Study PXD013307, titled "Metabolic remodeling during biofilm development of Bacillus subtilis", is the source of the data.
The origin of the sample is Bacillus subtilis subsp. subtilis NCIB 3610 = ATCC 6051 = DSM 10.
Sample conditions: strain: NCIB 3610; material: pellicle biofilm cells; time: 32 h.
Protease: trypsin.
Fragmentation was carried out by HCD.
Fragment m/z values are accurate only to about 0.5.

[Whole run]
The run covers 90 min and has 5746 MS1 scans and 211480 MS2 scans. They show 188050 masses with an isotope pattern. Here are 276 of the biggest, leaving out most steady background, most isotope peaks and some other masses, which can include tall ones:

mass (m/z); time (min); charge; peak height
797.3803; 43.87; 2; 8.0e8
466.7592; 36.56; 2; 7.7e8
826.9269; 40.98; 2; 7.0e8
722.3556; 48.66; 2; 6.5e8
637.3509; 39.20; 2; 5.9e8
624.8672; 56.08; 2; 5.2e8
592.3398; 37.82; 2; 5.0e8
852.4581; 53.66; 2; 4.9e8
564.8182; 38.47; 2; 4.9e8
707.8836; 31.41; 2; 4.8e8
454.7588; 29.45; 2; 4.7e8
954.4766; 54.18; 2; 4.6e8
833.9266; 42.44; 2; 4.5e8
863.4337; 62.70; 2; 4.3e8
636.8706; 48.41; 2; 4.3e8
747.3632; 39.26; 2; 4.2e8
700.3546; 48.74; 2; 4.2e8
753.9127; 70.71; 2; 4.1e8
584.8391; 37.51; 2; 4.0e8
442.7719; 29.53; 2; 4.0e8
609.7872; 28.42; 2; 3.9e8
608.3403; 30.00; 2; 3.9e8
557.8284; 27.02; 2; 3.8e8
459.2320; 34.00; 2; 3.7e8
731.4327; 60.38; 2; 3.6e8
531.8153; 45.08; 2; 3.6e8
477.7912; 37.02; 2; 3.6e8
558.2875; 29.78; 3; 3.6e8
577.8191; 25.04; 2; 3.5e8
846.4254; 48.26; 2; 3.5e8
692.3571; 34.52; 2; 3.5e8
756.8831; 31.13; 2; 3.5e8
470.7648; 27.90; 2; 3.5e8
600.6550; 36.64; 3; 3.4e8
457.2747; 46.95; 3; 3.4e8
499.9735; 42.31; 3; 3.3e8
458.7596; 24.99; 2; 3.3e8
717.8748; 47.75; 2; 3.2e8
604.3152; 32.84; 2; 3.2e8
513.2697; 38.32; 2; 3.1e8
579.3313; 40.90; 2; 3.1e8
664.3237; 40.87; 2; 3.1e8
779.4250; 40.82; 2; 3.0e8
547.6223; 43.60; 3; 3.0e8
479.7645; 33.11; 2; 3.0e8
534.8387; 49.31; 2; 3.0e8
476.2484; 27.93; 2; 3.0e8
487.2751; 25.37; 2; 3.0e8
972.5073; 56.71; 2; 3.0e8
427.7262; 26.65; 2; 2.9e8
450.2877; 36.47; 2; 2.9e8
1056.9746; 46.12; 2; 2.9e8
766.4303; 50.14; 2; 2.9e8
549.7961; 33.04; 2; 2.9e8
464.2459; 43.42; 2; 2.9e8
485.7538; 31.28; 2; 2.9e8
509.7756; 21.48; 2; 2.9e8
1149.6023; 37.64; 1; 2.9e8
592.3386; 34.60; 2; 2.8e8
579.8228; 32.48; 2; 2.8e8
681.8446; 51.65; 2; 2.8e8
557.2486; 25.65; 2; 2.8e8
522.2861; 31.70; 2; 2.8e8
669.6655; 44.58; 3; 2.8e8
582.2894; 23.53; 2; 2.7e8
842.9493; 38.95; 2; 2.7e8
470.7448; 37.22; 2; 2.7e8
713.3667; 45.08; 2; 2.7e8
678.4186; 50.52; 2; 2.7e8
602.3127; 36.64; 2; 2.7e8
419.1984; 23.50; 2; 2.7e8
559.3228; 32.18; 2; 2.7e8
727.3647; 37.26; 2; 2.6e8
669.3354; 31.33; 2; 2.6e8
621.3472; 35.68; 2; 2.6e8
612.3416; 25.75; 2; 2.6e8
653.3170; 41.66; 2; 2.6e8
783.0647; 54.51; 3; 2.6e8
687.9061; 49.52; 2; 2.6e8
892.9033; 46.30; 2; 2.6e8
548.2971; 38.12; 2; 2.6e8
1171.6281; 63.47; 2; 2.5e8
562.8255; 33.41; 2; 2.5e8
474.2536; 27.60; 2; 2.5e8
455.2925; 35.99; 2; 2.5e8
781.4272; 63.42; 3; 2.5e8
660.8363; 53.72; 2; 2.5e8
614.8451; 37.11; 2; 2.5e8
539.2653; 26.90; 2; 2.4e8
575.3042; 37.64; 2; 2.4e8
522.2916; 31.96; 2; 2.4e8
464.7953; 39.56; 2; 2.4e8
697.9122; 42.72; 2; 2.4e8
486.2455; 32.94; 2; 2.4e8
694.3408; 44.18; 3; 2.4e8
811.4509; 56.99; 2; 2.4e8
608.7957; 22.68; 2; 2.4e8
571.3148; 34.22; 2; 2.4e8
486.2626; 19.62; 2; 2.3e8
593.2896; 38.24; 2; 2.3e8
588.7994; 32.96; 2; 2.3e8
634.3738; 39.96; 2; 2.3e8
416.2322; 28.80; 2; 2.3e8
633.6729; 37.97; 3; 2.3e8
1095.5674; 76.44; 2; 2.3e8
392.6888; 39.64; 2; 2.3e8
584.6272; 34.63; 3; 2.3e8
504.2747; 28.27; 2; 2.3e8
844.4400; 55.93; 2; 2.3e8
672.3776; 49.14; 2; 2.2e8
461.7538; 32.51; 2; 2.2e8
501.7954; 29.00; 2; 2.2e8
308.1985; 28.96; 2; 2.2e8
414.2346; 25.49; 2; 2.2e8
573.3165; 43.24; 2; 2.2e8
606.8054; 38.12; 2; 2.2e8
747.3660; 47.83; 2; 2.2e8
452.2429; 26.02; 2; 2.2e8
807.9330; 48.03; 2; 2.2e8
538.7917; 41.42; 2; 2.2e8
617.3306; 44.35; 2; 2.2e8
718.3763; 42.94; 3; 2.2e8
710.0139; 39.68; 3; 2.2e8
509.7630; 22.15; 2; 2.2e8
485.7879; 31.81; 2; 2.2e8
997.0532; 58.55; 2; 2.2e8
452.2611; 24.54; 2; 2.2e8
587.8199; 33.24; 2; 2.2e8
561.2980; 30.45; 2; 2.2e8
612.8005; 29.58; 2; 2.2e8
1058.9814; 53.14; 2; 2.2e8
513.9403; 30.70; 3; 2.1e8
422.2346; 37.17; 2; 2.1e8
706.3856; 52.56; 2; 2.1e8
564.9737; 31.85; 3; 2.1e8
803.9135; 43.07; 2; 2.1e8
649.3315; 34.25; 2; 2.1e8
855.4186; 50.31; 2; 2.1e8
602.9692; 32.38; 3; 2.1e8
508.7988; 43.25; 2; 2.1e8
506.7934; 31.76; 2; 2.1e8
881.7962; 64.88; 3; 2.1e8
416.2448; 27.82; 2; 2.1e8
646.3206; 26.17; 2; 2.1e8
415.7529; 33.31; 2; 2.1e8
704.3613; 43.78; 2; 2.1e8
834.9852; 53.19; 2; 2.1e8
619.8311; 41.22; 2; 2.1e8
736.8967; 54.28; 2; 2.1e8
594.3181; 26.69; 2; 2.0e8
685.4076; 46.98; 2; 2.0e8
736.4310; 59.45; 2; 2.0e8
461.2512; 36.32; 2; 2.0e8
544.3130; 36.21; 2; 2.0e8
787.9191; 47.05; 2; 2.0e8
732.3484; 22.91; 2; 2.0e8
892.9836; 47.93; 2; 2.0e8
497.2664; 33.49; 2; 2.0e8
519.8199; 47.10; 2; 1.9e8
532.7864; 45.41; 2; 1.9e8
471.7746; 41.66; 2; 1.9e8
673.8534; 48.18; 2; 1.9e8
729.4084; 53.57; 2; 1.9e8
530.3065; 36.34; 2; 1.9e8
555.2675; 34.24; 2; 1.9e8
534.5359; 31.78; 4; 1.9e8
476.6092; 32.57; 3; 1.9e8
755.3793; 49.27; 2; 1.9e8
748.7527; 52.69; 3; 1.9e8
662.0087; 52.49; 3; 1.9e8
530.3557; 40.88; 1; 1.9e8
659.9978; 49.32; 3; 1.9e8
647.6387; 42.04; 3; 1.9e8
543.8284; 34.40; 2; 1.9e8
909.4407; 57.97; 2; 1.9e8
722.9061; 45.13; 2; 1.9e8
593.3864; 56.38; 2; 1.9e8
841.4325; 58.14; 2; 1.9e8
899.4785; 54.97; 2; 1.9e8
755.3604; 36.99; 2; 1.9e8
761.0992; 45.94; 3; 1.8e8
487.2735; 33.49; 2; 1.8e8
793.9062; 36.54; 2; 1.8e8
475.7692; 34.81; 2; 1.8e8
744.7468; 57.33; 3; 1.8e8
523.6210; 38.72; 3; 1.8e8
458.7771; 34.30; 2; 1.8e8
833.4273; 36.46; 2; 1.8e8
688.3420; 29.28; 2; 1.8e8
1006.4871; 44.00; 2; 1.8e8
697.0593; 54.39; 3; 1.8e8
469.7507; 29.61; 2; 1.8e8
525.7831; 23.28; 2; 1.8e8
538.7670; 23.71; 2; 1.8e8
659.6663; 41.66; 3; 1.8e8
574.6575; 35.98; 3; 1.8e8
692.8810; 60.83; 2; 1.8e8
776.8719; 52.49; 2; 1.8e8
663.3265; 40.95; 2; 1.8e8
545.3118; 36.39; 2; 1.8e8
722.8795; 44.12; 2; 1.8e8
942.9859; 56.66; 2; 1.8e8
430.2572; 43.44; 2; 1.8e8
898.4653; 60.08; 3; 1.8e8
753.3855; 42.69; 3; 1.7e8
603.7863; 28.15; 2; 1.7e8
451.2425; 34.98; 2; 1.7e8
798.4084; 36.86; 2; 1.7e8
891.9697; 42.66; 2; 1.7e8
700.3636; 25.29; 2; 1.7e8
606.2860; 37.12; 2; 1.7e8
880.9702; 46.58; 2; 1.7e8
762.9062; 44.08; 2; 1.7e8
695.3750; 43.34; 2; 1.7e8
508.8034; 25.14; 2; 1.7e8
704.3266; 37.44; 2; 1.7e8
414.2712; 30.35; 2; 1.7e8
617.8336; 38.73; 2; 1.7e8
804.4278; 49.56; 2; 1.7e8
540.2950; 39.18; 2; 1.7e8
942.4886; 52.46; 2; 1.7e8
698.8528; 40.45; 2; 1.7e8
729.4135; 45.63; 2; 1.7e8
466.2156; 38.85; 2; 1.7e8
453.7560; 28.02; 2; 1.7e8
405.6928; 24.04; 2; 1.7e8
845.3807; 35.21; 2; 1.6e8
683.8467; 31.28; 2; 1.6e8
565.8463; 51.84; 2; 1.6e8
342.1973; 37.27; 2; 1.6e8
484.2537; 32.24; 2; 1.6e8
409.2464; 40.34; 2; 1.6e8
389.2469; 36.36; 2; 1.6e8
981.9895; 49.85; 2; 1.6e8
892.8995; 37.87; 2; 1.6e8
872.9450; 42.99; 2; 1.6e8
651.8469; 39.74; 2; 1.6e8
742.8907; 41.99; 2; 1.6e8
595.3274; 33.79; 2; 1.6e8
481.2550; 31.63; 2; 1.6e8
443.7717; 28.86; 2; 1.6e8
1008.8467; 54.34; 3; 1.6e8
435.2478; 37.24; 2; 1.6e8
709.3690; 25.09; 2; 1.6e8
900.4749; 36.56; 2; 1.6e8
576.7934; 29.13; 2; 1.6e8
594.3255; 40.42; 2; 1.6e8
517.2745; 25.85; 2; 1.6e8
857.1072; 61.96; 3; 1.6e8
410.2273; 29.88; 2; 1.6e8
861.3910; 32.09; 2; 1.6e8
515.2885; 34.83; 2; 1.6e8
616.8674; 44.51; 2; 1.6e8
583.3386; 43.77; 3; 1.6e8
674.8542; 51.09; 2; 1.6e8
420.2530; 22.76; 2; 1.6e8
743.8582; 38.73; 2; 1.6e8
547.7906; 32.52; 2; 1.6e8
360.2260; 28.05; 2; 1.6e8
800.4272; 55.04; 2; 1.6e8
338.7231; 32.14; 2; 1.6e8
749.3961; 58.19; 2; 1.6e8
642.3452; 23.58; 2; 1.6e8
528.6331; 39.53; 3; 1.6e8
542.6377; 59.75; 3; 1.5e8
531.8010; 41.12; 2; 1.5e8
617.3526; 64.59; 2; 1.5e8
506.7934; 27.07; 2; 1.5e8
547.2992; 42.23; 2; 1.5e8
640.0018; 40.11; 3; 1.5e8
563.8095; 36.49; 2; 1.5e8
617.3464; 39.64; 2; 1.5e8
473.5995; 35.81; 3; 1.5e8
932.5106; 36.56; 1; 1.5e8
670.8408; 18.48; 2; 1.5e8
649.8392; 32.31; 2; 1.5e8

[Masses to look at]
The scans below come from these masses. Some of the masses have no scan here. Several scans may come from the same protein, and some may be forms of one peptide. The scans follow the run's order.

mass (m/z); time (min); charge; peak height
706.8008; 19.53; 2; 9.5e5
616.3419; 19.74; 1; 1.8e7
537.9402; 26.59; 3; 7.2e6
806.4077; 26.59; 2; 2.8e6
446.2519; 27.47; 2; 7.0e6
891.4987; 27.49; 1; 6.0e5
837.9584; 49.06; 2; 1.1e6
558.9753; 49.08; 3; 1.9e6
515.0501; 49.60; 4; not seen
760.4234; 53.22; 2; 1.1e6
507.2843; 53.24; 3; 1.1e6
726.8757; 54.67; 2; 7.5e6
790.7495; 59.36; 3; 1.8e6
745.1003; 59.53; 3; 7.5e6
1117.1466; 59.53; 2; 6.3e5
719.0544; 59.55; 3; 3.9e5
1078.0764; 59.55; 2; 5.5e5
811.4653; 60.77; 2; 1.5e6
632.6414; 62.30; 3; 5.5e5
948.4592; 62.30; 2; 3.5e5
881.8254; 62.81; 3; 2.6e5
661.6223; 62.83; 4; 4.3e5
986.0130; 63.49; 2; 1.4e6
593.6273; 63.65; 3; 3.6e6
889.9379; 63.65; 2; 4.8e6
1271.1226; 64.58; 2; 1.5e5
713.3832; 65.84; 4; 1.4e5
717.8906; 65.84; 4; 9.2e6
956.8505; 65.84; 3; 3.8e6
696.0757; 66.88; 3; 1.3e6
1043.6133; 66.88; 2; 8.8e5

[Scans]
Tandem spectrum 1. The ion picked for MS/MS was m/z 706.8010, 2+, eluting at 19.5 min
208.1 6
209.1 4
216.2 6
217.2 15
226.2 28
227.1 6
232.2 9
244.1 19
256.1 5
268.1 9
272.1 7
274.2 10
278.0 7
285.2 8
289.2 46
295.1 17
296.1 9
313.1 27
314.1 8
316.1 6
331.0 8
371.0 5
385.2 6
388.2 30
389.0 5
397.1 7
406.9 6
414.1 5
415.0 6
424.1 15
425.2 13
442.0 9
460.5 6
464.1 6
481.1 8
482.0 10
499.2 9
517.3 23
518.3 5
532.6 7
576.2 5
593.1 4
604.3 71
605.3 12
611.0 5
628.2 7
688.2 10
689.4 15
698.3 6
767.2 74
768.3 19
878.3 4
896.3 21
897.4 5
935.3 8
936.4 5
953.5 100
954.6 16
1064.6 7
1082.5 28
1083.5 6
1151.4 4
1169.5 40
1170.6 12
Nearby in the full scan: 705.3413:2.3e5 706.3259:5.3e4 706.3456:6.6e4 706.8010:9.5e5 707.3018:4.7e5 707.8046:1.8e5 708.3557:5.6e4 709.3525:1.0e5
Possible sequences:
  ENSEGEYSEVGGR | 0.99
Source protein: Probable tartrate dehydrogenase/decarboxylase (ycsA, P42958)
Ions assigned:
| m/z | ion |
|---|---|
| 232.2 | y2 |
| 289.2 | y3 |
| 388.2 | y4 |
| 517.3 | y5 |
| 604.3 | y6 |
| 767.2 | y7 |
| 953.5 | y9 |
| 1082.5 | y10 |
| 1169.5 | y11 |
| 244.1 | b2 |
| 331.0 | b3 |
| 272.1 | y3-NH3 |
| 1064.6 | y10-H2O |
| 226.2 | b2-H2O |
| 313.1 | b3-H2O |
| 499.2 | b5-H2O |
| 628.2 | b6-H2O |
| 216.2 | a2 |
| 896.3 | b8 or y8 |
| 389.0 | y4 isotope |
| 518.3 | y5 isotope |
| 605.3 | y6 isotope |
| 768.3 | y7 isotope |
| 954.6 | y9 isotope |
| 1083.5 | y10 isotope |
| 1170.6 | y11 isotope |

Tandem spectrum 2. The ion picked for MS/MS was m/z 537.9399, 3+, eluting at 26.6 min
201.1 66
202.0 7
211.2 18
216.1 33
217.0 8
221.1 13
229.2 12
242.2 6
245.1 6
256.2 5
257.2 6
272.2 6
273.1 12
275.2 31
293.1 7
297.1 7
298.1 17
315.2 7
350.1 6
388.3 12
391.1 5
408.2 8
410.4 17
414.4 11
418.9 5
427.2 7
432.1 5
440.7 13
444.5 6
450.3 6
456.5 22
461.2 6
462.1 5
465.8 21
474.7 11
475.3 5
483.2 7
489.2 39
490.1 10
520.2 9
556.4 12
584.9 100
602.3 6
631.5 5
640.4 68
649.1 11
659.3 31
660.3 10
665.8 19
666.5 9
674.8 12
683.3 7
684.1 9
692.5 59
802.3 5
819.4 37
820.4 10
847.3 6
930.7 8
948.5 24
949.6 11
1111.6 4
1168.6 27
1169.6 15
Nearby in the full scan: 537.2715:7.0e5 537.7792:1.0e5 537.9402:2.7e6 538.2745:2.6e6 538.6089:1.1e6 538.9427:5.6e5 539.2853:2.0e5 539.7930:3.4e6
Possible sequences:
  EVSQGYEC(+57.02)GITIKK | 0.99
Source protein: Translation initiation factor IF-2 (infB, P17889)
Ions assigned:
| m/z | ion |
|---|---|
| 275.2 | y2 |
| 388.3 | y3 |
| 489.2 | y4 |
| 245.1 | y4^2 |
| 602.3 | y5 |
| 659.3 | y6 |
| 819.4 | y7 |
| 410.4 | y7^2 |
| 948.5 | y8 |
| 474.7 | y8^2 |
| 1111.6 | y9 |
| 556.4 | y9^2 |
| 1168.6 | y10 |
| 584.9 | y10^2 |
| 649.1 | y11^2 |
| 692.5 | y12^2 |
| 229.2 | b2 |
| 257.2 | y2-H2O |
| 465.8 | y8-H2O^2 |
| 683.3 | y12-H2O^2 |
| 211.2 | b2-H2O |
| 298.1 | b3-H2O |
| 483.2 | b5-H2O |
| 201.1 | a2 |
| 490.1 | y4 isotope |
| 660.3 | y6 isotope |
| 820.4 | y7 isotope |
| 949.6 | y8 isotope |
| 1169.6 | y10 isotope |

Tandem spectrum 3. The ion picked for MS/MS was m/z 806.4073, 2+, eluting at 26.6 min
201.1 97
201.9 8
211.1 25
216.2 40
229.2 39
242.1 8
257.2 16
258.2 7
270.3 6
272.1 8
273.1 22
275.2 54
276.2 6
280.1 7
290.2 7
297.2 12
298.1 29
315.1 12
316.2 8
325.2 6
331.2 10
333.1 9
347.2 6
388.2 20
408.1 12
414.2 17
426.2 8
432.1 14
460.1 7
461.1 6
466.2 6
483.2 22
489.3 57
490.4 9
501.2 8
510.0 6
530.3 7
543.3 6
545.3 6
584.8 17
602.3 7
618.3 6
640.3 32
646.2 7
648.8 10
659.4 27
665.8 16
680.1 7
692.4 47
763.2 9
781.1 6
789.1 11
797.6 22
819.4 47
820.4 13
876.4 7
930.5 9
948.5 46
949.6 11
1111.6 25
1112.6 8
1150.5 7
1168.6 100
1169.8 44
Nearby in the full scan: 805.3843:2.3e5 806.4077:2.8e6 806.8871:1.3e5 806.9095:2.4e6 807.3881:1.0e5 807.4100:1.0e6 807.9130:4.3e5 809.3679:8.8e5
The same neutral mass as scan 2, at another charge and at about the same time. The peaks in common include scan 2's y6, y7, y8, y9, y10, y10^2, y11^2 and y12^2.
Possible sequences:
  EVSQGYEC(+57.02)GITIKK | 0.99
Source protein: Translation initiation factor IF-2 (infB, P17889)
Ions assigned:
| m/z | ion |
|---|---|
| 275.2 | y2 |
| 388.2 | y3 |
| 489.3 | y4 |
| 602.3 | y5 |
| 659.4 | y6 |
| 819.4 | y7 |
| 948.5 | y8 |
| 1111.6 | y9 |
| 1168.6 | y10 |
| 584.8 | y10^2 |
| 648.8 | y11^2 |
| 692.4 | y12^2 |
| 229.2 | b2 |
| 501.2 | b5 |
| 257.2 | y2-H2O |
| 930.5 | y8-H2O |
| 1150.5 | y10-H2O |
| 211.1 | b2-H2O |
| 298.1 | b3-H2O |
| 426.2 | b4-H2O |
| 483.2 | b5-H2O |
| 646.2 | b6-H2O |
| 201.1 | a2 |
| 797.6 | p-H2O^2 |
| 490.4 | y4 isotope |
| 820.4 | y7 isotope |
| 949.6 | y8 isotope |
| 1112.6 | y9 isotope |

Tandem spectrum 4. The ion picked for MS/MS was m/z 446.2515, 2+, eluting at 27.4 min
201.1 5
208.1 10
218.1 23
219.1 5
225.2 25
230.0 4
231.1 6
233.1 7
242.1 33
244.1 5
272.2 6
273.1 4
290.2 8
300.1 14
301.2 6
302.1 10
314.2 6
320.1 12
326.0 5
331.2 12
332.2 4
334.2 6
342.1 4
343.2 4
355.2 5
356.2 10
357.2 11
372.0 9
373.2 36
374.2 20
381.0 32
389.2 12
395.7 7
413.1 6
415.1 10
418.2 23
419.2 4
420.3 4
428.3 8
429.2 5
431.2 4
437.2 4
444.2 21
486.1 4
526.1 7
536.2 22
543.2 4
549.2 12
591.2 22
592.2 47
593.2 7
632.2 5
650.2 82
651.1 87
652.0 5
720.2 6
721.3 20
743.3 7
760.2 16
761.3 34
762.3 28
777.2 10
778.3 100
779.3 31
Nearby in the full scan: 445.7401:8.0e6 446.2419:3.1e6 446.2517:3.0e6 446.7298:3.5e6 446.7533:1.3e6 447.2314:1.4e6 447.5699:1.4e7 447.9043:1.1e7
Possible sequences:
  IQTMSLAK | 0.95
Source protein: Purine biosynthesis transcriptional repressor PurR (purR, P37551)
Ions assigned:
| m/z | ion |
|---|---|
| 218.1 | y2 |
| 331.2 | y3 |
| 418.2 | y4 |
| 549.2 | y5 |
| 650.2 | y6 |
| 778.3 | y7 |
| 242.1 | b2 |
| 343.2 | b3 |
| 314.2 | y3-NH3 |
| 761.3 | y7-NH3 |
| 225.2 | b2-NH3 |
| 543.2 | b5-H2O |
| 419.2 | y4 isotope |
| 779.3 | y7 isotope |

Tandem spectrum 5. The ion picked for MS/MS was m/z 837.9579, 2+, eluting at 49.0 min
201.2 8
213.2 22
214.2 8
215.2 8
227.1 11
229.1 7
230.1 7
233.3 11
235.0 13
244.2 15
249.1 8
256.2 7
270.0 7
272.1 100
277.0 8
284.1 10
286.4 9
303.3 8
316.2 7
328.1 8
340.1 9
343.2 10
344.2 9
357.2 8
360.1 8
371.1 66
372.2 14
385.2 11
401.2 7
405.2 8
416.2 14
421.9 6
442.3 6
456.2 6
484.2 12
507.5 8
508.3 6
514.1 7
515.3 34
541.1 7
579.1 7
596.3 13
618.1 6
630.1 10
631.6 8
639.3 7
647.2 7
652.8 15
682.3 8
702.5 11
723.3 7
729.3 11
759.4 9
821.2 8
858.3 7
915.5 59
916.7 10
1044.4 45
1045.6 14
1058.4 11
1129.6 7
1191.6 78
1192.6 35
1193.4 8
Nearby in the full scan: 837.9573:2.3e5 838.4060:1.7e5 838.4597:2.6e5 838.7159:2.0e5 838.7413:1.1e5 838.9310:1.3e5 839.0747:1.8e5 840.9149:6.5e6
Possible sequences:
  DGVVIFEGEVDVLKR | 0.99
Source protein: Translation initiation factor IF-2 (infB, P17889)
Ions assigned:
| m/z | ion |
|---|---|
| 303.3 | y2 |
| 416.2 | y3 |
| 515.3 | y4 |
| 630.1 | y5 |
| 729.3 | y6 |
| 858.3 | y7 |
| 915.5 | y8 |
| 1044.4 | y9 |
| 1191.6 | y10 |
| 596.3 | y10^2 |
| 652.8 | y11^2 |
| 702.5 | y12^2 |
| 272.1 | b3 |
| 371.1 | b4 |
| 484.2 | b5 |
| 244.2 | a3 |
| 343.2 | a4 |
| 456.2 | a5 |
| 372.2 | b4 isotope |
| 916.7 | y8 isotope |
| 1192.6 | y10 isotope |

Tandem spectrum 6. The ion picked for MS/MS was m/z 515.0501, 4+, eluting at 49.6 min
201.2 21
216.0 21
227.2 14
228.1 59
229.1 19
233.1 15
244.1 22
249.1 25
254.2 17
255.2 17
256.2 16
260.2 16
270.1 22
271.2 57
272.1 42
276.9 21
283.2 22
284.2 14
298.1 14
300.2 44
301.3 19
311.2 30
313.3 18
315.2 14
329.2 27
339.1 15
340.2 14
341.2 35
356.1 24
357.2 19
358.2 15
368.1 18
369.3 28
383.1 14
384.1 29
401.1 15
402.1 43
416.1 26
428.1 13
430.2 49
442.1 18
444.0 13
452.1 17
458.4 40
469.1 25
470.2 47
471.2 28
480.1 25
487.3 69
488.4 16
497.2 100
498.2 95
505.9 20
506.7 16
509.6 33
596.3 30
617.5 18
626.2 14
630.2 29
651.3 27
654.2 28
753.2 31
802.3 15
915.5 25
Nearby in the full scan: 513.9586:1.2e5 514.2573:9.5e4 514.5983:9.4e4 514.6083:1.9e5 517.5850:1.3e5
Relative to scan 5, the neutral mass is about 382.27 Da heavier. Shared peaks include that scan's y3, y5, y8 and y10^2. Shifted by that mass: scan 5's b3 to 654.2 (b6 here), b4 to 753.2 (b7 here).
Possible sequences:
  LIRDGVVIFEGEVDVLKR | 0.99
Source protein: Translation initiation factor IF-2 (infB, P17889)
Ions assigned:
| m/z | ion |
|---|---|
| 416.1 | y3 |
| 630.2 | y5 |
| 915.5 | y8 |
| 458.4 | y8^2 |
| 596.3 | y10^2 |
| 383.1 | b3 |
| 654.2 | b6 |
| 753.2 | b7 |
| 497.2 | y4-H2O |
| 480.1 | b4-H2O |
| 470.2 | a4 |
| 626.2 | a6 |

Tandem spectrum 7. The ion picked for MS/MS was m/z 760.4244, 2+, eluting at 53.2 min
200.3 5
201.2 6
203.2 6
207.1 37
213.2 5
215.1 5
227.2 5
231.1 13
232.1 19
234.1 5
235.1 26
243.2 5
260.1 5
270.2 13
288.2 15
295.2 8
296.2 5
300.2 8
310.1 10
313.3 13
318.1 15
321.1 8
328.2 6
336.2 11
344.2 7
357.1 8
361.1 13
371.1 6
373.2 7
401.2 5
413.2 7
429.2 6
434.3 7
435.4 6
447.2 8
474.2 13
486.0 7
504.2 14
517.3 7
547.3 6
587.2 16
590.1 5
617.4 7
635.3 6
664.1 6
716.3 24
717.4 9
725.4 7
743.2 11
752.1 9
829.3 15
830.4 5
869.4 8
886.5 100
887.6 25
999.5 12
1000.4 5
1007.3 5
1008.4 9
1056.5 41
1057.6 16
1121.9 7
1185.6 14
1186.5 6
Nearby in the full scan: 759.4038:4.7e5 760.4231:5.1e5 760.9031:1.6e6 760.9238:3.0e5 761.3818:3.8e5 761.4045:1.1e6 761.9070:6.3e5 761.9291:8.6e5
Possible sequences:
  AKLSLDDLFEQIK | 0.90
Source protein: Translation initiation factor IF-2 (infB, P17889)
Ions assigned:
| m/z | ion |
|---|---|
| 260.1 | y2 |
| 517.3 | y4 |
| 504.2 | y8^2 |
| 200.3 | b2 |
| 313.3 | b3 |
| 743.2 | b7 |
| 243.2 | y2-NH3 |
| 295.2 | b3-H2O |
| 725.4 | b7-H2O |

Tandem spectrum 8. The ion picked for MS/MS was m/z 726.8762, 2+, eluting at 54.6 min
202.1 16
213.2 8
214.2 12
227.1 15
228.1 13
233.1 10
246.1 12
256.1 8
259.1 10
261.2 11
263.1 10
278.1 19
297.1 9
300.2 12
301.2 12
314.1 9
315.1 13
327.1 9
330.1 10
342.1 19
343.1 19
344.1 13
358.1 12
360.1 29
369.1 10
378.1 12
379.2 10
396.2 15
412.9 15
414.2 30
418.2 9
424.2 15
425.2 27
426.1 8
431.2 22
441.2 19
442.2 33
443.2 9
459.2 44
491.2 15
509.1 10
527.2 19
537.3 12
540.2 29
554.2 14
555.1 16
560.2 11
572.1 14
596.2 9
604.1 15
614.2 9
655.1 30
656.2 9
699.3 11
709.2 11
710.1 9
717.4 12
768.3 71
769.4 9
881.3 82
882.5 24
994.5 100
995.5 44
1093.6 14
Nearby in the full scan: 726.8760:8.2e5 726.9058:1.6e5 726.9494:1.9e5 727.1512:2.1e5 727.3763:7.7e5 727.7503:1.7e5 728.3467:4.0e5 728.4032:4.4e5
Possible sequences:
  TGSNVLIIDDFMK | 0.99
Source protein: Purine biosynthesis transcriptional repressor PurR (purR, P37551)
Ions assigned:
| m/z | ion |
|---|---|
| 278.1 | y2 |
| 425.2 | y3 |
| 540.2 | y4 |
| 655.1 | y5 |
| 768.3 | y6 |
| 881.3 | y7 |
| 994.5 | y8 |
| 1093.6 | y9 |
| 246.1 | b3 |
| 360.1 | b4 |
| 459.2 | b5 |
| 342.1 | b4-H2O |
| 343.1 | b4-NH3 |
| 442.2 | b5-NH3 |
| 554.2 | b6-H2O |
| 431.2 | a5 |
| 441.2 | b5-H2O or y7^2 |
| 426.1 | y3 isotope |
| 443.2 | b5-NH3 isotope |
| 656.2 | y5 isotope |
| 769.4 | y6 isotope |
| 882.5 | y7 isotope |
| 995.5 | y8 isotope |

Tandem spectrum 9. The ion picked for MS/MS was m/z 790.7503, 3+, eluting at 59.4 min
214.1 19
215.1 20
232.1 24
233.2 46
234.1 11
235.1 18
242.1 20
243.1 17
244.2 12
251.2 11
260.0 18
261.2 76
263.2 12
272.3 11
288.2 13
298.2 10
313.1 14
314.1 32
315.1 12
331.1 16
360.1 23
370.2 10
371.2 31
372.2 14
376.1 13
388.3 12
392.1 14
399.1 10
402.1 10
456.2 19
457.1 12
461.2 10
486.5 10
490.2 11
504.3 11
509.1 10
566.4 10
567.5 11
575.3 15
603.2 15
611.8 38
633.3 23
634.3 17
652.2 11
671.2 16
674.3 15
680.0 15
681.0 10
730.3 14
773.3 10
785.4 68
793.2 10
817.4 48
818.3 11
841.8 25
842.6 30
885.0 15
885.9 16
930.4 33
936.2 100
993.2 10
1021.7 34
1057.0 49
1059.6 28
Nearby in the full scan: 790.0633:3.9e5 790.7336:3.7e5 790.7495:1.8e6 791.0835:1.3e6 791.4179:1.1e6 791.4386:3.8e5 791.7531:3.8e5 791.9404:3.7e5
Possible sequences:
  QMAGITSPLLHPNDFDFVVIR | 0.99
Source protein: Probable tartrate dehydrogenase/decarboxylase (ycsA, P42958)
Ions assigned:
| m/z | ion |
|---|---|
| 288.2 | y2 |
| 633.3 | y5 |
| 611.8 | y10^2 |
| 680.0 | y11^2 |
| 793.2 | y13^2 |
| 841.8 | y14^2 |
| 885.0 | y15^2 |
| 260.0 | b2 |
| 331.1 | b3 |
| 388.3 | b4 |
| 575.3 | b11^2 |
| 242.1 | b2-H2O |
| 313.1 | b3-H2O |
| 314.1 | b3-NH3 |
| 371.2 | b4-NH3 |
| 232.1 | a2 |
| 370.2 | b4-H2O or y3-NH3 |

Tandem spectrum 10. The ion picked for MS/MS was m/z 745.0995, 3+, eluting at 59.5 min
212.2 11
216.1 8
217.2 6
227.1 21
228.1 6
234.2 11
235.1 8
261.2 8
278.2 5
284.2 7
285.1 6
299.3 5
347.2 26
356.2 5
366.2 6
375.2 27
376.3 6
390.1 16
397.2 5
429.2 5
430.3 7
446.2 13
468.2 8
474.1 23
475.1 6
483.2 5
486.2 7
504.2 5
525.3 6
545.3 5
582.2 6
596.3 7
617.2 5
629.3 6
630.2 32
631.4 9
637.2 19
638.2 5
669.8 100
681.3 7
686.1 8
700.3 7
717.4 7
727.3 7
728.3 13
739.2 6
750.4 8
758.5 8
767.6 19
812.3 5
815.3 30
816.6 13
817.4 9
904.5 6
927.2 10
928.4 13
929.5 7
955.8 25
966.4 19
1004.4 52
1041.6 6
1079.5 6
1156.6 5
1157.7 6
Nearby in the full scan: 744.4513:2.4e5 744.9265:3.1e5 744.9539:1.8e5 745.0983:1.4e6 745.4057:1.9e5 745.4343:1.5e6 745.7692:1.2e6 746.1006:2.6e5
Possible sequences:
  ILPGGYVYLTDILGKPSVLSK | 0.99
Source protein: Purine biosynthesis transcriptional repressor PurR (purR, P37551)
Ions assigned:
| m/z | ion |
|---|---|
| 234.2 | y2 |
| 347.2 | y3 |
| 446.2 | y4 |
| 630.2 | y6 |
| 758.5 | y7 |
| 815.3 | y8 |
| 928.4 | y9 |
| 1041.6 | y10 |
| 1156.6 | y11 |
| 629.3 | y12^2 |
| 686.1 | y13^2 |
| 767.6 | y14^2 |
| 927.2 | y17^2 |
| 955.8 | y18^2 |
| 1004.4 | y19^2 |
| 669.8 | y19^3 |
| 227.1 | b2 |
| 700.3 | b7 |
| 216.1 | y2-H2O |
| 429.2 | y4-NH3 |
| 739.2 | p-H2O^3 |
| 631.4 | y6 isotope |
| 929.5 | y9 isotope |

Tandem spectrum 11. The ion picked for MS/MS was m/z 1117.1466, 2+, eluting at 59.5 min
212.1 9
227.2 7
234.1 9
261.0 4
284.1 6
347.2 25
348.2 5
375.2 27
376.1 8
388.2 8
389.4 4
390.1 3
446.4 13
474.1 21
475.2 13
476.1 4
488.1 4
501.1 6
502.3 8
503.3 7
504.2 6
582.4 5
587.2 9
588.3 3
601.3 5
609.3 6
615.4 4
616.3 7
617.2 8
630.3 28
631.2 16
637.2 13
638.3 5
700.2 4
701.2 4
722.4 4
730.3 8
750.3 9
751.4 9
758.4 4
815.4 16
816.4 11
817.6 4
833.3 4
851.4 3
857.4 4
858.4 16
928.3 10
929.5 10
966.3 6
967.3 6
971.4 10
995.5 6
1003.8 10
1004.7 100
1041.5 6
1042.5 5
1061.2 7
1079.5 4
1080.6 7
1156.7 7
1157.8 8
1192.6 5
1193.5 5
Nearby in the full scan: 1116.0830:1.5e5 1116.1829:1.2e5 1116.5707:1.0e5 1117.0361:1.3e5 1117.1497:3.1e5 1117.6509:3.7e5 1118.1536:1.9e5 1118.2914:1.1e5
Same neutral mass as scan 10, at another charge and at about the same time. Recurring here: that scan's y3, y4, y6, y7, y8, y9, y10 and y11.
Possible sequences:
  ILPGGYVYLTDILGKPSVLSK | 0.99
Source protein: Purine biosynthesis transcriptional repressor PurR (purR, P37551)
Ions assigned:
| m/z | ion |
|---|---|
| 234.1 | y2 |
| 347.2 | y3 |
| 446.4 | y4 |
| 630.3 | y6 |
| 758.4 | y7 |
| 815.4 | y8 |
| 928.3 | y9 |
| 1041.5 | y10 |
| 1156.7 | y11 |
| 227.2 | b2 |
| 601.3 | b6 |
| 700.2 | b7 |
| 1192.6 | b11 |
| 631.2 | y6 isotope |

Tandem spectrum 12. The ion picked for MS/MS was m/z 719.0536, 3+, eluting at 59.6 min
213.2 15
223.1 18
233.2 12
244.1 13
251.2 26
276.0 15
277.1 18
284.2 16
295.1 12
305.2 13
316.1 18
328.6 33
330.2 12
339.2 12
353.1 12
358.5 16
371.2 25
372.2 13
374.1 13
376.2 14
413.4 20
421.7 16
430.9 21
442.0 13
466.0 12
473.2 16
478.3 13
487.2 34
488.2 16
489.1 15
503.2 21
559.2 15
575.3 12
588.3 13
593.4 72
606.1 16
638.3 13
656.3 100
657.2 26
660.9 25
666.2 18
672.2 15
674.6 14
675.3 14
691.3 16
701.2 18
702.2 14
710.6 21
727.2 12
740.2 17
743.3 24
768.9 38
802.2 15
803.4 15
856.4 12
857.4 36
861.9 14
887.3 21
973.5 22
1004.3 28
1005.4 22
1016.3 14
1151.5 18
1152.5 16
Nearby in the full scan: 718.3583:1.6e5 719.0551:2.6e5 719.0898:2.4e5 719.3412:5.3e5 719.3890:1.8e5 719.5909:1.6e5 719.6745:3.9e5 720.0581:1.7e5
Possible sequences:
  (-17.03)-QTFEQQGIGTLLTVPGAAGGVK | 0.90
Source protein: Purine biosynthesis transcriptional repressor PurR (purR, P37551)
Ions assigned:
| m/z | ion |
|---|---|
| 559.2 | y7 |
| 656.3 | y8 |
| 328.6 | y8^2 |
| 856.4 | y10 |
| 213.2 | b2 |
| 802.2 | b7 |
| 593.4 | b11^2 |
| 701.2 | b13^2 |
| 638.3 | y8-H2O |
| 657.2 | y8 isotope |

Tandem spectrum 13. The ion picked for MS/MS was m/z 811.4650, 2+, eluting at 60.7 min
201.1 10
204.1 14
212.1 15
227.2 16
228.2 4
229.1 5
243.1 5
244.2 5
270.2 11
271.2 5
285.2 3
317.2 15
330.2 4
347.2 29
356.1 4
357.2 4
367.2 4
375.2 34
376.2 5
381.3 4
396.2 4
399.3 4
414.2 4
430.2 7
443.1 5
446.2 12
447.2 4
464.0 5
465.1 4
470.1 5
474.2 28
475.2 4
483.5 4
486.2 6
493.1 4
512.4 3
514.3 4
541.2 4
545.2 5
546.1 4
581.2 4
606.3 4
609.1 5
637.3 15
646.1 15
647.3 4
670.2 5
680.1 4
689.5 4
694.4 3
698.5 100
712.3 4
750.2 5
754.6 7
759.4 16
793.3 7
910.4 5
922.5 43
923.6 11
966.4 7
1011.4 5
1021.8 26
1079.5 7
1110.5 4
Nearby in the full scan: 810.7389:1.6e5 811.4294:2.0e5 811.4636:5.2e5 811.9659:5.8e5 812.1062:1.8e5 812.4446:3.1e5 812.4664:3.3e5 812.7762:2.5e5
Relative to scan 10, this peptide measures about 611.36 Da lighter. Shared peaks include that scan's b2. Shifted by that mass, divided by the ion's charge: scan 10's y8 to 204.1 (y2 here), y9 to 317.2 (y3 here), y10 to 430.2 (y4 here), y11 to 545.2 (y5 here), y19^2 to 698.5 (y13^2 here).
Possible sequences:
  ILPGGYVYLTDILGK | 0.99
Source protein: Purine biosynthesis transcriptional repressor PurR (purR, P37551)
Ions assigned:
| m/z | ion |
|---|---|
| 204.1 | y2 |
| 317.2 | y3 |
| 430.2 | y4 |
| 545.2 | y5 |
| 646.1 | y6 |
| 759.4 | y7 |
| 922.5 | y8 |
| 698.5 | y13^2 |
| 227.2 | b2 |
| 381.3 | b4 |
| 647.3 | y6 isotope |
| 923.6 | y8 isotope |

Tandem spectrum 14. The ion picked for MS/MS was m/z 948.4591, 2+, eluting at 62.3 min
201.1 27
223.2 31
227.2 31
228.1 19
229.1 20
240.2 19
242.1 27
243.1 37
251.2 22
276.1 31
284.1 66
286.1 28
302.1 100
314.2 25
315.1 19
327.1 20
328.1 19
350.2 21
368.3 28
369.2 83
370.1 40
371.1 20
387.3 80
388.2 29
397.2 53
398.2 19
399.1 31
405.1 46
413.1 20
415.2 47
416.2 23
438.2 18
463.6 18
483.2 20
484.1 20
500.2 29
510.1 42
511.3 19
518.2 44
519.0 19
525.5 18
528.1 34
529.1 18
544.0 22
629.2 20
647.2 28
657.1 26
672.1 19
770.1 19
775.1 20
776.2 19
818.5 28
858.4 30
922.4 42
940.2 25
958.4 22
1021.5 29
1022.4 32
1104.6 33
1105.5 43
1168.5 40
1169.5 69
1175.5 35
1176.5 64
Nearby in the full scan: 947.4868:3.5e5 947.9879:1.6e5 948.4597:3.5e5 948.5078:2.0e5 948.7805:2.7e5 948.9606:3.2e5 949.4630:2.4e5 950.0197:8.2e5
Possible sequences:
  EGDILEAFVM(+15.99)QEIERT | 0.99
Source protein: Translation initiation factor IF-2 (infB, P17889)
Ions assigned:
| m/z | ion |
|---|---|
| 276.1 | y2 |
| 405.1 | y3 |
| 518.2 | y4 |
| 647.2 | y5 |
| 922.4 | y7 |
| 1021.5 | y8 |
| 1168.5 | y9 |
| 302.1 | b3 |
| 415.2 | b4 |
| 528.1 | b5 |
| 284.1 | b3-H2O |
| 397.2 | b4-H2O |
| 500.2 | a5 |
| 629.2 | a6 or y5-H2O |
| 398.2 | b4-H2O isotope |

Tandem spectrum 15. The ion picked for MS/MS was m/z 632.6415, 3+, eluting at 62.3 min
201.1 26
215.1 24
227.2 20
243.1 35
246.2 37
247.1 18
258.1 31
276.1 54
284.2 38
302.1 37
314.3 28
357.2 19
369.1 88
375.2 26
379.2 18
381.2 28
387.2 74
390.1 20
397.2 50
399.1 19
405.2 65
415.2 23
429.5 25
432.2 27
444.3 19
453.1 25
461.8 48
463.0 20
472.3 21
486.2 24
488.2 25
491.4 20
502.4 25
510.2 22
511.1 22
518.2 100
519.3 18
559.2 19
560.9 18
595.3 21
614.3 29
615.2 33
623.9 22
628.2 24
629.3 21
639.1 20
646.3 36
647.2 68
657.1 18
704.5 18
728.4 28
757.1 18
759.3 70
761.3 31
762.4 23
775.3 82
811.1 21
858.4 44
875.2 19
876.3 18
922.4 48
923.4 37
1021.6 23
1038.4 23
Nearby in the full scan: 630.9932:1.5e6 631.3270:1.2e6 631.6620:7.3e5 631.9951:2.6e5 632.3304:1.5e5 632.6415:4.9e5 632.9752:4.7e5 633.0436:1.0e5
Same neutral mass as scan 14, in a different charge state and at about the same time. The peaks in common include that scan's b3, b4, y2, y3, y4, y5 and y7.
Possible sequences:
  EGDILEAFVM(+15.99)QEIERT | 0.99
Source protein: Translation initiation factor IF-2 (infB, P17889)
Ions assigned:
| m/z | ion |
|---|---|
| 276.1 | y2 |
| 405.2 | y3 |
| 518.2 | y4 |
| 647.2 | y5 |
| 775.3 | y6 |
| 922.4 | y7 |
| 461.8 | y7^2 |
| 511.1 | y8^2 |
| 302.1 | b3 |
| 415.2 | b4 |
| 657.1 | b6 |
| 728.4 | b7 |
| 488.2 | b9^2 |
| 811.1 | b14^2 |
| 502.4 | y8-H2O^2 |
| 510.2 | b5-H2O |
| 519.3 | y4 isotope |

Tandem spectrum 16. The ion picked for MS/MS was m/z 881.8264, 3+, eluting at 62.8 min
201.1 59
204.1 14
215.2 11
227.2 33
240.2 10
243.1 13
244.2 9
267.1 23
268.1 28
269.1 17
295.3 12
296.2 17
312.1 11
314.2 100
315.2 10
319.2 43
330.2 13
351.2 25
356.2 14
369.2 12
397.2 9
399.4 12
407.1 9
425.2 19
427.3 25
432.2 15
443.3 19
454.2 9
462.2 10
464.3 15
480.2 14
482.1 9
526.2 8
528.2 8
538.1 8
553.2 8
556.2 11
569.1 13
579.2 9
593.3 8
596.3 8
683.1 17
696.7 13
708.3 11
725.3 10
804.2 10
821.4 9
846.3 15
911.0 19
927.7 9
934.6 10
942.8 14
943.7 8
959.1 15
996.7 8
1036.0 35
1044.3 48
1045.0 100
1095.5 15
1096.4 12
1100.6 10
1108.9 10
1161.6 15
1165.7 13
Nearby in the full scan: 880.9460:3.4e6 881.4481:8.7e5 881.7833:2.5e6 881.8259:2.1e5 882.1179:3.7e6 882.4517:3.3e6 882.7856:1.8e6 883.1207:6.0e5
Possible sequences:
  LSLDDLFEQIKQGDVKDINLIVK | 0.60
  anything else | 0.40
Source protein: Translation initiation factor IF-2 (infB, P17889), if the peptide is right
Ions assigned:
| m/z | ion |
|---|---|
| 528.2 | y14^3 |
| 1165.7 | y20^2 |
| 201.1 | b2 |
| 314.2 | b3 |
| 296.2 | b3-H2O |
| 526.2 | b5-H2O |

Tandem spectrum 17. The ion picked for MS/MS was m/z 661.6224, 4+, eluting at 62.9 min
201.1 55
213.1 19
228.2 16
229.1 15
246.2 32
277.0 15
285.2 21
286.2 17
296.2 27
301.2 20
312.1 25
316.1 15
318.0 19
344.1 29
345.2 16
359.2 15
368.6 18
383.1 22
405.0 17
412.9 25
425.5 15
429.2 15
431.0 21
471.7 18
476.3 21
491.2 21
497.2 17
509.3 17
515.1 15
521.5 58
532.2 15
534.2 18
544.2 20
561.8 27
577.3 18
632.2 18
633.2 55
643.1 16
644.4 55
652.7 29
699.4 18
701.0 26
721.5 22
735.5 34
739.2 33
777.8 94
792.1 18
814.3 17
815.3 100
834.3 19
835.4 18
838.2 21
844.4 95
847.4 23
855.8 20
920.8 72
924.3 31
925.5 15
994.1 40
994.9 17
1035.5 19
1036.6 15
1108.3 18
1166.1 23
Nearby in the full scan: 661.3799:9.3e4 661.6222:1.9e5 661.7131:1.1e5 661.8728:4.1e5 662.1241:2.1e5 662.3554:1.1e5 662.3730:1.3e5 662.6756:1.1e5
Possible sequences:
  LSLDDLFEQIKQGDVKDINLIVK | 0.99
Source protein: Translation initiation factor IF-2 (infB, P17889)
Ions assigned:
| m/z | ion |
|---|---|
| 246.2 | y2 |
| 359.2 | y3 |
| 699.4 | y6 |
| 521.5 | y9^2 |
| 735.5 | y13^2 |
| 792.1 | y14^2 |
| 920.8 | y16^2 |
| 994.1 | y17^2 |
| 701.0 | y18^3 |
| 1108.3 | y19^2 |
| 739.2 | y19^3 |
| 1166.1 | y20^2 |
| 777.8 | y20^3 |
| 815.3 | y21^3 |
| 844.4 | y22^3 |
| 201.1 | b2 |
| 429.2 | b4 |
| 544.2 | b5 |
| 228.2 | y2-H2O |
| 296.2 | b3-H2O |

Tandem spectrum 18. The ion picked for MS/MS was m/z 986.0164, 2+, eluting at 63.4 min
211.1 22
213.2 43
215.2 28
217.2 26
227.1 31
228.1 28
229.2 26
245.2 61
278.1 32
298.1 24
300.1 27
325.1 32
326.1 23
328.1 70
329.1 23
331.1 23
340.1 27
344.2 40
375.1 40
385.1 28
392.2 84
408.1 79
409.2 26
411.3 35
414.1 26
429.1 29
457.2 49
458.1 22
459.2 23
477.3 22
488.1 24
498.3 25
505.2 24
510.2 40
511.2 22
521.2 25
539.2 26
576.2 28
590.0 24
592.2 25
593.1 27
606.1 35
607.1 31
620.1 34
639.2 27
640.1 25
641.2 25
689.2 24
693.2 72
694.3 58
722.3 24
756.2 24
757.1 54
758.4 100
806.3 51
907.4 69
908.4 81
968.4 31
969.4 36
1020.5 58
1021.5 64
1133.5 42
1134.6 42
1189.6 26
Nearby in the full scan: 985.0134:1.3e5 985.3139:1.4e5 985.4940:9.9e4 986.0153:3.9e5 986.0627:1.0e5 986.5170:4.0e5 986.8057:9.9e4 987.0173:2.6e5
Possible sequences:
  LVDEYMSLLTLSTINMK | 0.99
Source protein: Purine biosynthesis transcriptional repressor PurR (purR, P37551)
Ions assigned:
| m/z | ion |
|---|---|
| 278.1 | y2 |
| 392.2 | y3 |
| 505.2 | y4 |
| 606.1 | y5 |
| 693.2 | y6 |
| 806.3 | y7 |
| 907.4 | y8 |
| 1020.5 | y9 |
| 1133.5 | y10 |
| 213.2 | b2 |
| 328.1 | b3 |
| 457.2 | b4 |
| 620.1 | b5 |
| 300.1 | a3 |
| 429.1 | a4 |
| 592.2 | a5 |

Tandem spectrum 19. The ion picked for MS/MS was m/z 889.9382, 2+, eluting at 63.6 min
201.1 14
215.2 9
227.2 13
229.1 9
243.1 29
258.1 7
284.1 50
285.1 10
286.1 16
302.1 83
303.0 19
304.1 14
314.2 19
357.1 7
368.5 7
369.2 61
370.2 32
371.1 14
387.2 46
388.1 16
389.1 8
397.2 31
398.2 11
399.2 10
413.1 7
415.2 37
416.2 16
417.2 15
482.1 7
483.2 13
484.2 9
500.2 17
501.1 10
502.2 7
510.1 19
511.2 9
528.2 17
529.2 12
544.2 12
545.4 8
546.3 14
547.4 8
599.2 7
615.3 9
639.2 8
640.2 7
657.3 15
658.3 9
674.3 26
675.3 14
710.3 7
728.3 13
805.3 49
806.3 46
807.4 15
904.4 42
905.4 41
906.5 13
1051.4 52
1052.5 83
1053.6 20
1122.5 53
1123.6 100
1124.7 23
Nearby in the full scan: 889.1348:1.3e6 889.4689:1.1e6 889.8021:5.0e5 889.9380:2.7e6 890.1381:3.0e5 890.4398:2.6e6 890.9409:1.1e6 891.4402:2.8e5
Against scan 15, this peptide measures about 117.04 Da lighter. Recurring here: that scan's b3, b4, b6 and b7. Moved by the same mass: scan 15's y7 to 805.3 (y6 here).
Possible sequences:
  EGDILEAFVMQEIER | 0.99
Source protein: Translation initiation factor IF-2 (infB, P17889)
Ions assigned:
| m/z | ion |
|---|---|
| 304.1 | y2 |
| 417.2 | y3 |
| 546.3 | y4 |
| 674.3 | y5 |
| 805.3 | y6 |
| 904.4 | y7 |
| 1051.4 | y8 |
| 1122.5 | y9 |
| 302.1 | b3 |
| 415.2 | b4 |
| 528.2 | b5 |
| 657.3 | b6 |
| 728.3 | b7 |
| 286.1 | y2-H2O |
| 284.1 | b3-H2O |
| 397.2 | b4-H2O |
| 510.1 | b5-H2O |
| 639.2 | b6-H2O |
| 710.3 | b7-H2O |
| 387.2 | a4 |
| 500.2 | a5 |
| 398.2 | b4-H2O isotope |
| 511.2 | b5-H2O isotope |
| 675.3 | y5 isotope |

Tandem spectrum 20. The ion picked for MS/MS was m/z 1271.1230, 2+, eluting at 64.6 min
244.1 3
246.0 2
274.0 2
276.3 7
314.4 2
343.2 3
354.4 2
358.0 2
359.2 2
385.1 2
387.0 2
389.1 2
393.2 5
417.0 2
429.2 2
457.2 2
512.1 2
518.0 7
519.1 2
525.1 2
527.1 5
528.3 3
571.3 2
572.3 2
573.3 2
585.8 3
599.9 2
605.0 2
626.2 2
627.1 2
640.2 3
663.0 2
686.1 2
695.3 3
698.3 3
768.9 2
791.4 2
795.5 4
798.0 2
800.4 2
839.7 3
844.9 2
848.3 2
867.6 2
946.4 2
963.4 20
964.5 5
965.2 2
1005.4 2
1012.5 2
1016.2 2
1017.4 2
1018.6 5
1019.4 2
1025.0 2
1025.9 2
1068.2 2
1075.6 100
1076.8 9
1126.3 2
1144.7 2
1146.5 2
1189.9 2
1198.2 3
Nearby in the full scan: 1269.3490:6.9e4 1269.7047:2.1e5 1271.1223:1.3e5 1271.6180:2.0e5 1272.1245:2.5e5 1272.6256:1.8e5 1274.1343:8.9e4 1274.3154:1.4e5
Possible sequences:
  YNDIREGDILEAFVMQEIERT | 0.99
Source protein: Translation initiation factor IF-2 (infB, P17889)
Ions assigned:
| m/z | ion |
|---|---|
| 276.3 | y2 |
| 1005.4 | y8 |
| 1018.6 | y17^2 |
| 393.2 | b3 |
| 963.4 | b8 |
| 1076.8 | b9 |
| 964.5 | b8 isotope |

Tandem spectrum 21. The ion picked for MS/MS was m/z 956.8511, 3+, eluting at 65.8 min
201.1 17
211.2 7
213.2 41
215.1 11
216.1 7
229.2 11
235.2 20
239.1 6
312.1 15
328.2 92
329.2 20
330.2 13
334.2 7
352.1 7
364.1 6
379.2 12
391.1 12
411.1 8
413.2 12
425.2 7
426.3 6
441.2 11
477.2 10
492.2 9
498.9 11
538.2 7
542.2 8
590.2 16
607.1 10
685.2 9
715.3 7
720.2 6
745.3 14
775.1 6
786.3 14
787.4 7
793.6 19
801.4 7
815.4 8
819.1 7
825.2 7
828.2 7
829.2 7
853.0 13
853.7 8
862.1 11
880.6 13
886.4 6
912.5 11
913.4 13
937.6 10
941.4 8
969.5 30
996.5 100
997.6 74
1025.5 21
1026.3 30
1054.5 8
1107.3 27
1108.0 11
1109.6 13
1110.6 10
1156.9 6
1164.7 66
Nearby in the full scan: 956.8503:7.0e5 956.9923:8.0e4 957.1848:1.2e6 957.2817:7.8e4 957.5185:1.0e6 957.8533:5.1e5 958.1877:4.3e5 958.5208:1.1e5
Possible sequences:
  LVDLTNYLLTHPHELIPLTFFSER | 0.99
Source protein: Purine biosynthesis transcriptional repressor PurR (purR, P37551)
Ions assigned:
| m/z | ion |
|---|---|
| 391.1 | y3 |
| 538.2 | y4 |
| 685.2 | y5 |
| 786.3 | y6 |
| 996.5 | y8 |
| 498.9 | y8^2 |
| 1109.6 | y9 |
| 745.3 | y12^2 |
| 793.6 | y13^2 |
| 862.1 | y14^2 |
| 912.5 | y15^2 |
| 969.5 | y16^2 |
| 1025.5 | y17^2 |
| 1107.3 | y18^2 |
| 213.2 | b2 |
| 328.2 | b3 |
| 441.2 | b4 |
| 542.2 | b5 |
| 880.6 | b15^2 |
| 853.0 | y14-H2O^2 |
| 801.4 | b7-H2O |
| 787.4 | y6 isotope |
| 997.6 | y8 isotope |
| 1110.6 | y9 isotope |

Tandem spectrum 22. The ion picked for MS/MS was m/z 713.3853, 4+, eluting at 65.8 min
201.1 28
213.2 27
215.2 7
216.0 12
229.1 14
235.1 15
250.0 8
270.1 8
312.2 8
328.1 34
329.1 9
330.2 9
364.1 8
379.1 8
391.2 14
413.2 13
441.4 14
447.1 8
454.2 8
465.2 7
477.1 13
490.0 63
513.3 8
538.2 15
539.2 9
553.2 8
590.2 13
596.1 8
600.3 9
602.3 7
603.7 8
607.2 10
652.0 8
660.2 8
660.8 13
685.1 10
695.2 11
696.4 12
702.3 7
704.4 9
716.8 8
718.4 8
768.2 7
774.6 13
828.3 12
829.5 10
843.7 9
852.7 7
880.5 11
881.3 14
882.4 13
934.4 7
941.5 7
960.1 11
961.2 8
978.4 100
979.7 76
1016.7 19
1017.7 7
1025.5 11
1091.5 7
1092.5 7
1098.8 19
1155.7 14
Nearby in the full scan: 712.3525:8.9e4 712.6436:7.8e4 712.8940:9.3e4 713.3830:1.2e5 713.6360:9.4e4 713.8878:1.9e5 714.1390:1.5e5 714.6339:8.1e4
Compared with scan 21, the neutral mass is about 18.02 Da lighter. The peaks in common include that scan's b2, b3, b15^2, y3 and y4. Shifted by that mass, divided by the ion's charge: that scan's y6 to 768.2, y8 to 978.4, y8^2 to 490.0, y9 to 1091.5, y16^2 to 960.1.
Possible sequences:
  LVDLTNYLLTHPHELIPLT(-18.01)FFSER | 0.85
  anything else | 0.15
Source protein: Purine biosynthesis transcriptional repressor PurR (purR, P37551)
Ions assigned:
| m/z | ion |
|---|---|
| 391.2 | y3 |
| 538.2 | y4 |
| 270.1 | y4^2 |
| 768.2 | y6 |
| 881.3 | y7 |
| 978.4 | y8 |
| 490.0 | y8^2 |
| 1091.5 | y9 |
| 960.1 | y16^2 |
| 1016.7 | y17^2 |
| 213.2 | b2 |
| 328.1 | b3 |
| 880.5 | b15^2 |
| 413.2 | a4 |
| 441.4 | y7^2 or b4 |

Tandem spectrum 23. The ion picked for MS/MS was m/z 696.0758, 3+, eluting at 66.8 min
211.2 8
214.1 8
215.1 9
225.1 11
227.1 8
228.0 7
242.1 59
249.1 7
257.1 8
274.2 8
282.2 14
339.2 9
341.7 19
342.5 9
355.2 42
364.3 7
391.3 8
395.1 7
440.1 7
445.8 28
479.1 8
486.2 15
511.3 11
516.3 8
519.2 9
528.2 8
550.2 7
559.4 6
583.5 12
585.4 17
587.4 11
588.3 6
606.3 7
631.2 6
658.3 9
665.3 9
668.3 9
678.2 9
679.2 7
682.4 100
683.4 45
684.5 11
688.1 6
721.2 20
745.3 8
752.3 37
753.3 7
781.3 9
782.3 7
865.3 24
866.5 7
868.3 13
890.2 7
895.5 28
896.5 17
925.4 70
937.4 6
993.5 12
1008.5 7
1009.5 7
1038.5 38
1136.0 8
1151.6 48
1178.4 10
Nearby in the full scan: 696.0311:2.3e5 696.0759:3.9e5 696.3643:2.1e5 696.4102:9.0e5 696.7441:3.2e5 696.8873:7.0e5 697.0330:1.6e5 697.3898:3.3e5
Possible sequences:
  GIPLAYAAASYLNVPVVIVR | 0.90
Source protein: Purine biosynthesis transcriptional repressor PurR (purR, P37551)
Ions assigned:
| m/z | ion |
|---|---|
| 274.2 | y2 |
| 486.2 | y4 |
| 585.4 | y5 |
| 682.4 | y6 |
| 341.7 | y6^2 |
| 781.3 | y7 |
| 391.3 | y7^2 |
| 895.5 | y8 |
| 1008.5 | y9 |
| 257.1 | y2-NH3 |
| 668.3 | b7-H2O |
| 658.3 | a7 |
| 587.4 | b12-H2O^2 or a6 |
| 665.3 | y12^2 or y6-NH3 |
| 683.4 | y6 isotope |
| 896.5 | y8 isotope |

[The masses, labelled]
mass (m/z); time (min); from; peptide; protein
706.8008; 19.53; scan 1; ENSEGEYSEVGGR; ycsA
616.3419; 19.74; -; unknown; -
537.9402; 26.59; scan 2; EVSQGYEC(+57.02)GITIKK; infB
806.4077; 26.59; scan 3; EVSQGYEC(+57.02)GITIKK; infB
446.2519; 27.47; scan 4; IQTMSLAK; purR
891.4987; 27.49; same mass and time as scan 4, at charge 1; IQTMSLAK; purR
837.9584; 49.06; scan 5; DGVVIFEGEVDVLKR; infB
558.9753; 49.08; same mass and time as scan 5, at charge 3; DGVVIFEGEVDVLKR; infB
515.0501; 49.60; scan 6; LIRDGVVIFEGEVDVLKR; infB
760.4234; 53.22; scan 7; AKLSLDDLFEQIK; infB
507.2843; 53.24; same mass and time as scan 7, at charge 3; AKLSLDDLFEQIK; infB
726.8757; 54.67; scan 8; TGSNVLIIDDFMK; purR
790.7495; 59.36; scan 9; QMAGITSPLLHPNDFDFVVIR; ycsA
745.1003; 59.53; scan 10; ILPGGYVYLTDILGKPSVLSK; purR
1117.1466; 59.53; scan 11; ILPGGYVYLTDILGKPSVLSK; purR
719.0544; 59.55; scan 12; (-17.03)-QTFEQQGIGTLLTVPGAAGGVK; purR
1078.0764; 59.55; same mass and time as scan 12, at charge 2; (-17.03)-QTFEQQGIGTLLTVPGAAGGVK; purR
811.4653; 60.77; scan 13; ILPGGYVYLTDILGK; purR
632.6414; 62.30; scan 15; EGDILEAFVM(+15.99)QEIERT; infB
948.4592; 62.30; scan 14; EGDILEAFVM(+15.99)QEIERT; infB
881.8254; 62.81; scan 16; LSLDDLFEQIKQGDVKDINLIVK (uncertain); infB, if the peptide is right
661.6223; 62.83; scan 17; LSLDDLFEQIKQGDVKDINLIVK; infB
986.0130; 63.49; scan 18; LVDEYMSLLTLSTINMK; purR
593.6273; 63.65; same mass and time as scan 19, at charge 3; EGDILEAFVMQEIER; infB
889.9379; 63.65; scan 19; EGDILEAFVMQEIER; infB
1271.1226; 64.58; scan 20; YNDIREGDILEAFVMQEIERT; infB
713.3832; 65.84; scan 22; LVDLTNYLLTHPHELIPLT(-18.01)FFSER; purR
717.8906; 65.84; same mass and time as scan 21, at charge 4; LVDLTNYLLTHPHELIPLTFFSER; purR
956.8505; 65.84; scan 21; LVDLTNYLLTHPHELIPLTFFSER; purR
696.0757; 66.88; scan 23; GIPLAYAAASYLNVPVVIVR; purR
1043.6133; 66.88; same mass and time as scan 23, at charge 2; GIPLAYAAASYLNVPVVIVR; purR

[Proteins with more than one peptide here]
- Scans 1 and 9: 2 peptides of Probable tartrate dehydrogenase/decarboxylase (ycsA, P42958). These scans cover residues 112-145 of its 354 residues.
- Scans 2, 3, 5, 6, 7, 14, 15, 17, 19 and 20: 8 peptides of Translation initiation factor IF-2 (infB, P17889). These scans cover residues 498-522, 658-675 and 682-716 of its 716 residues. Scan 16 may belong here too.
- Scans 4, 8, 10, 11, 12, 13, 18, 21, 22 and 23: 8 peptides of Purine biosynthesis transcriptional repressor PurR (purR, P37551). These scans cover residues 9-32, 49-70, 97-117, 141-160, 183-190, 195-207 and 242-258 of its 285 residues.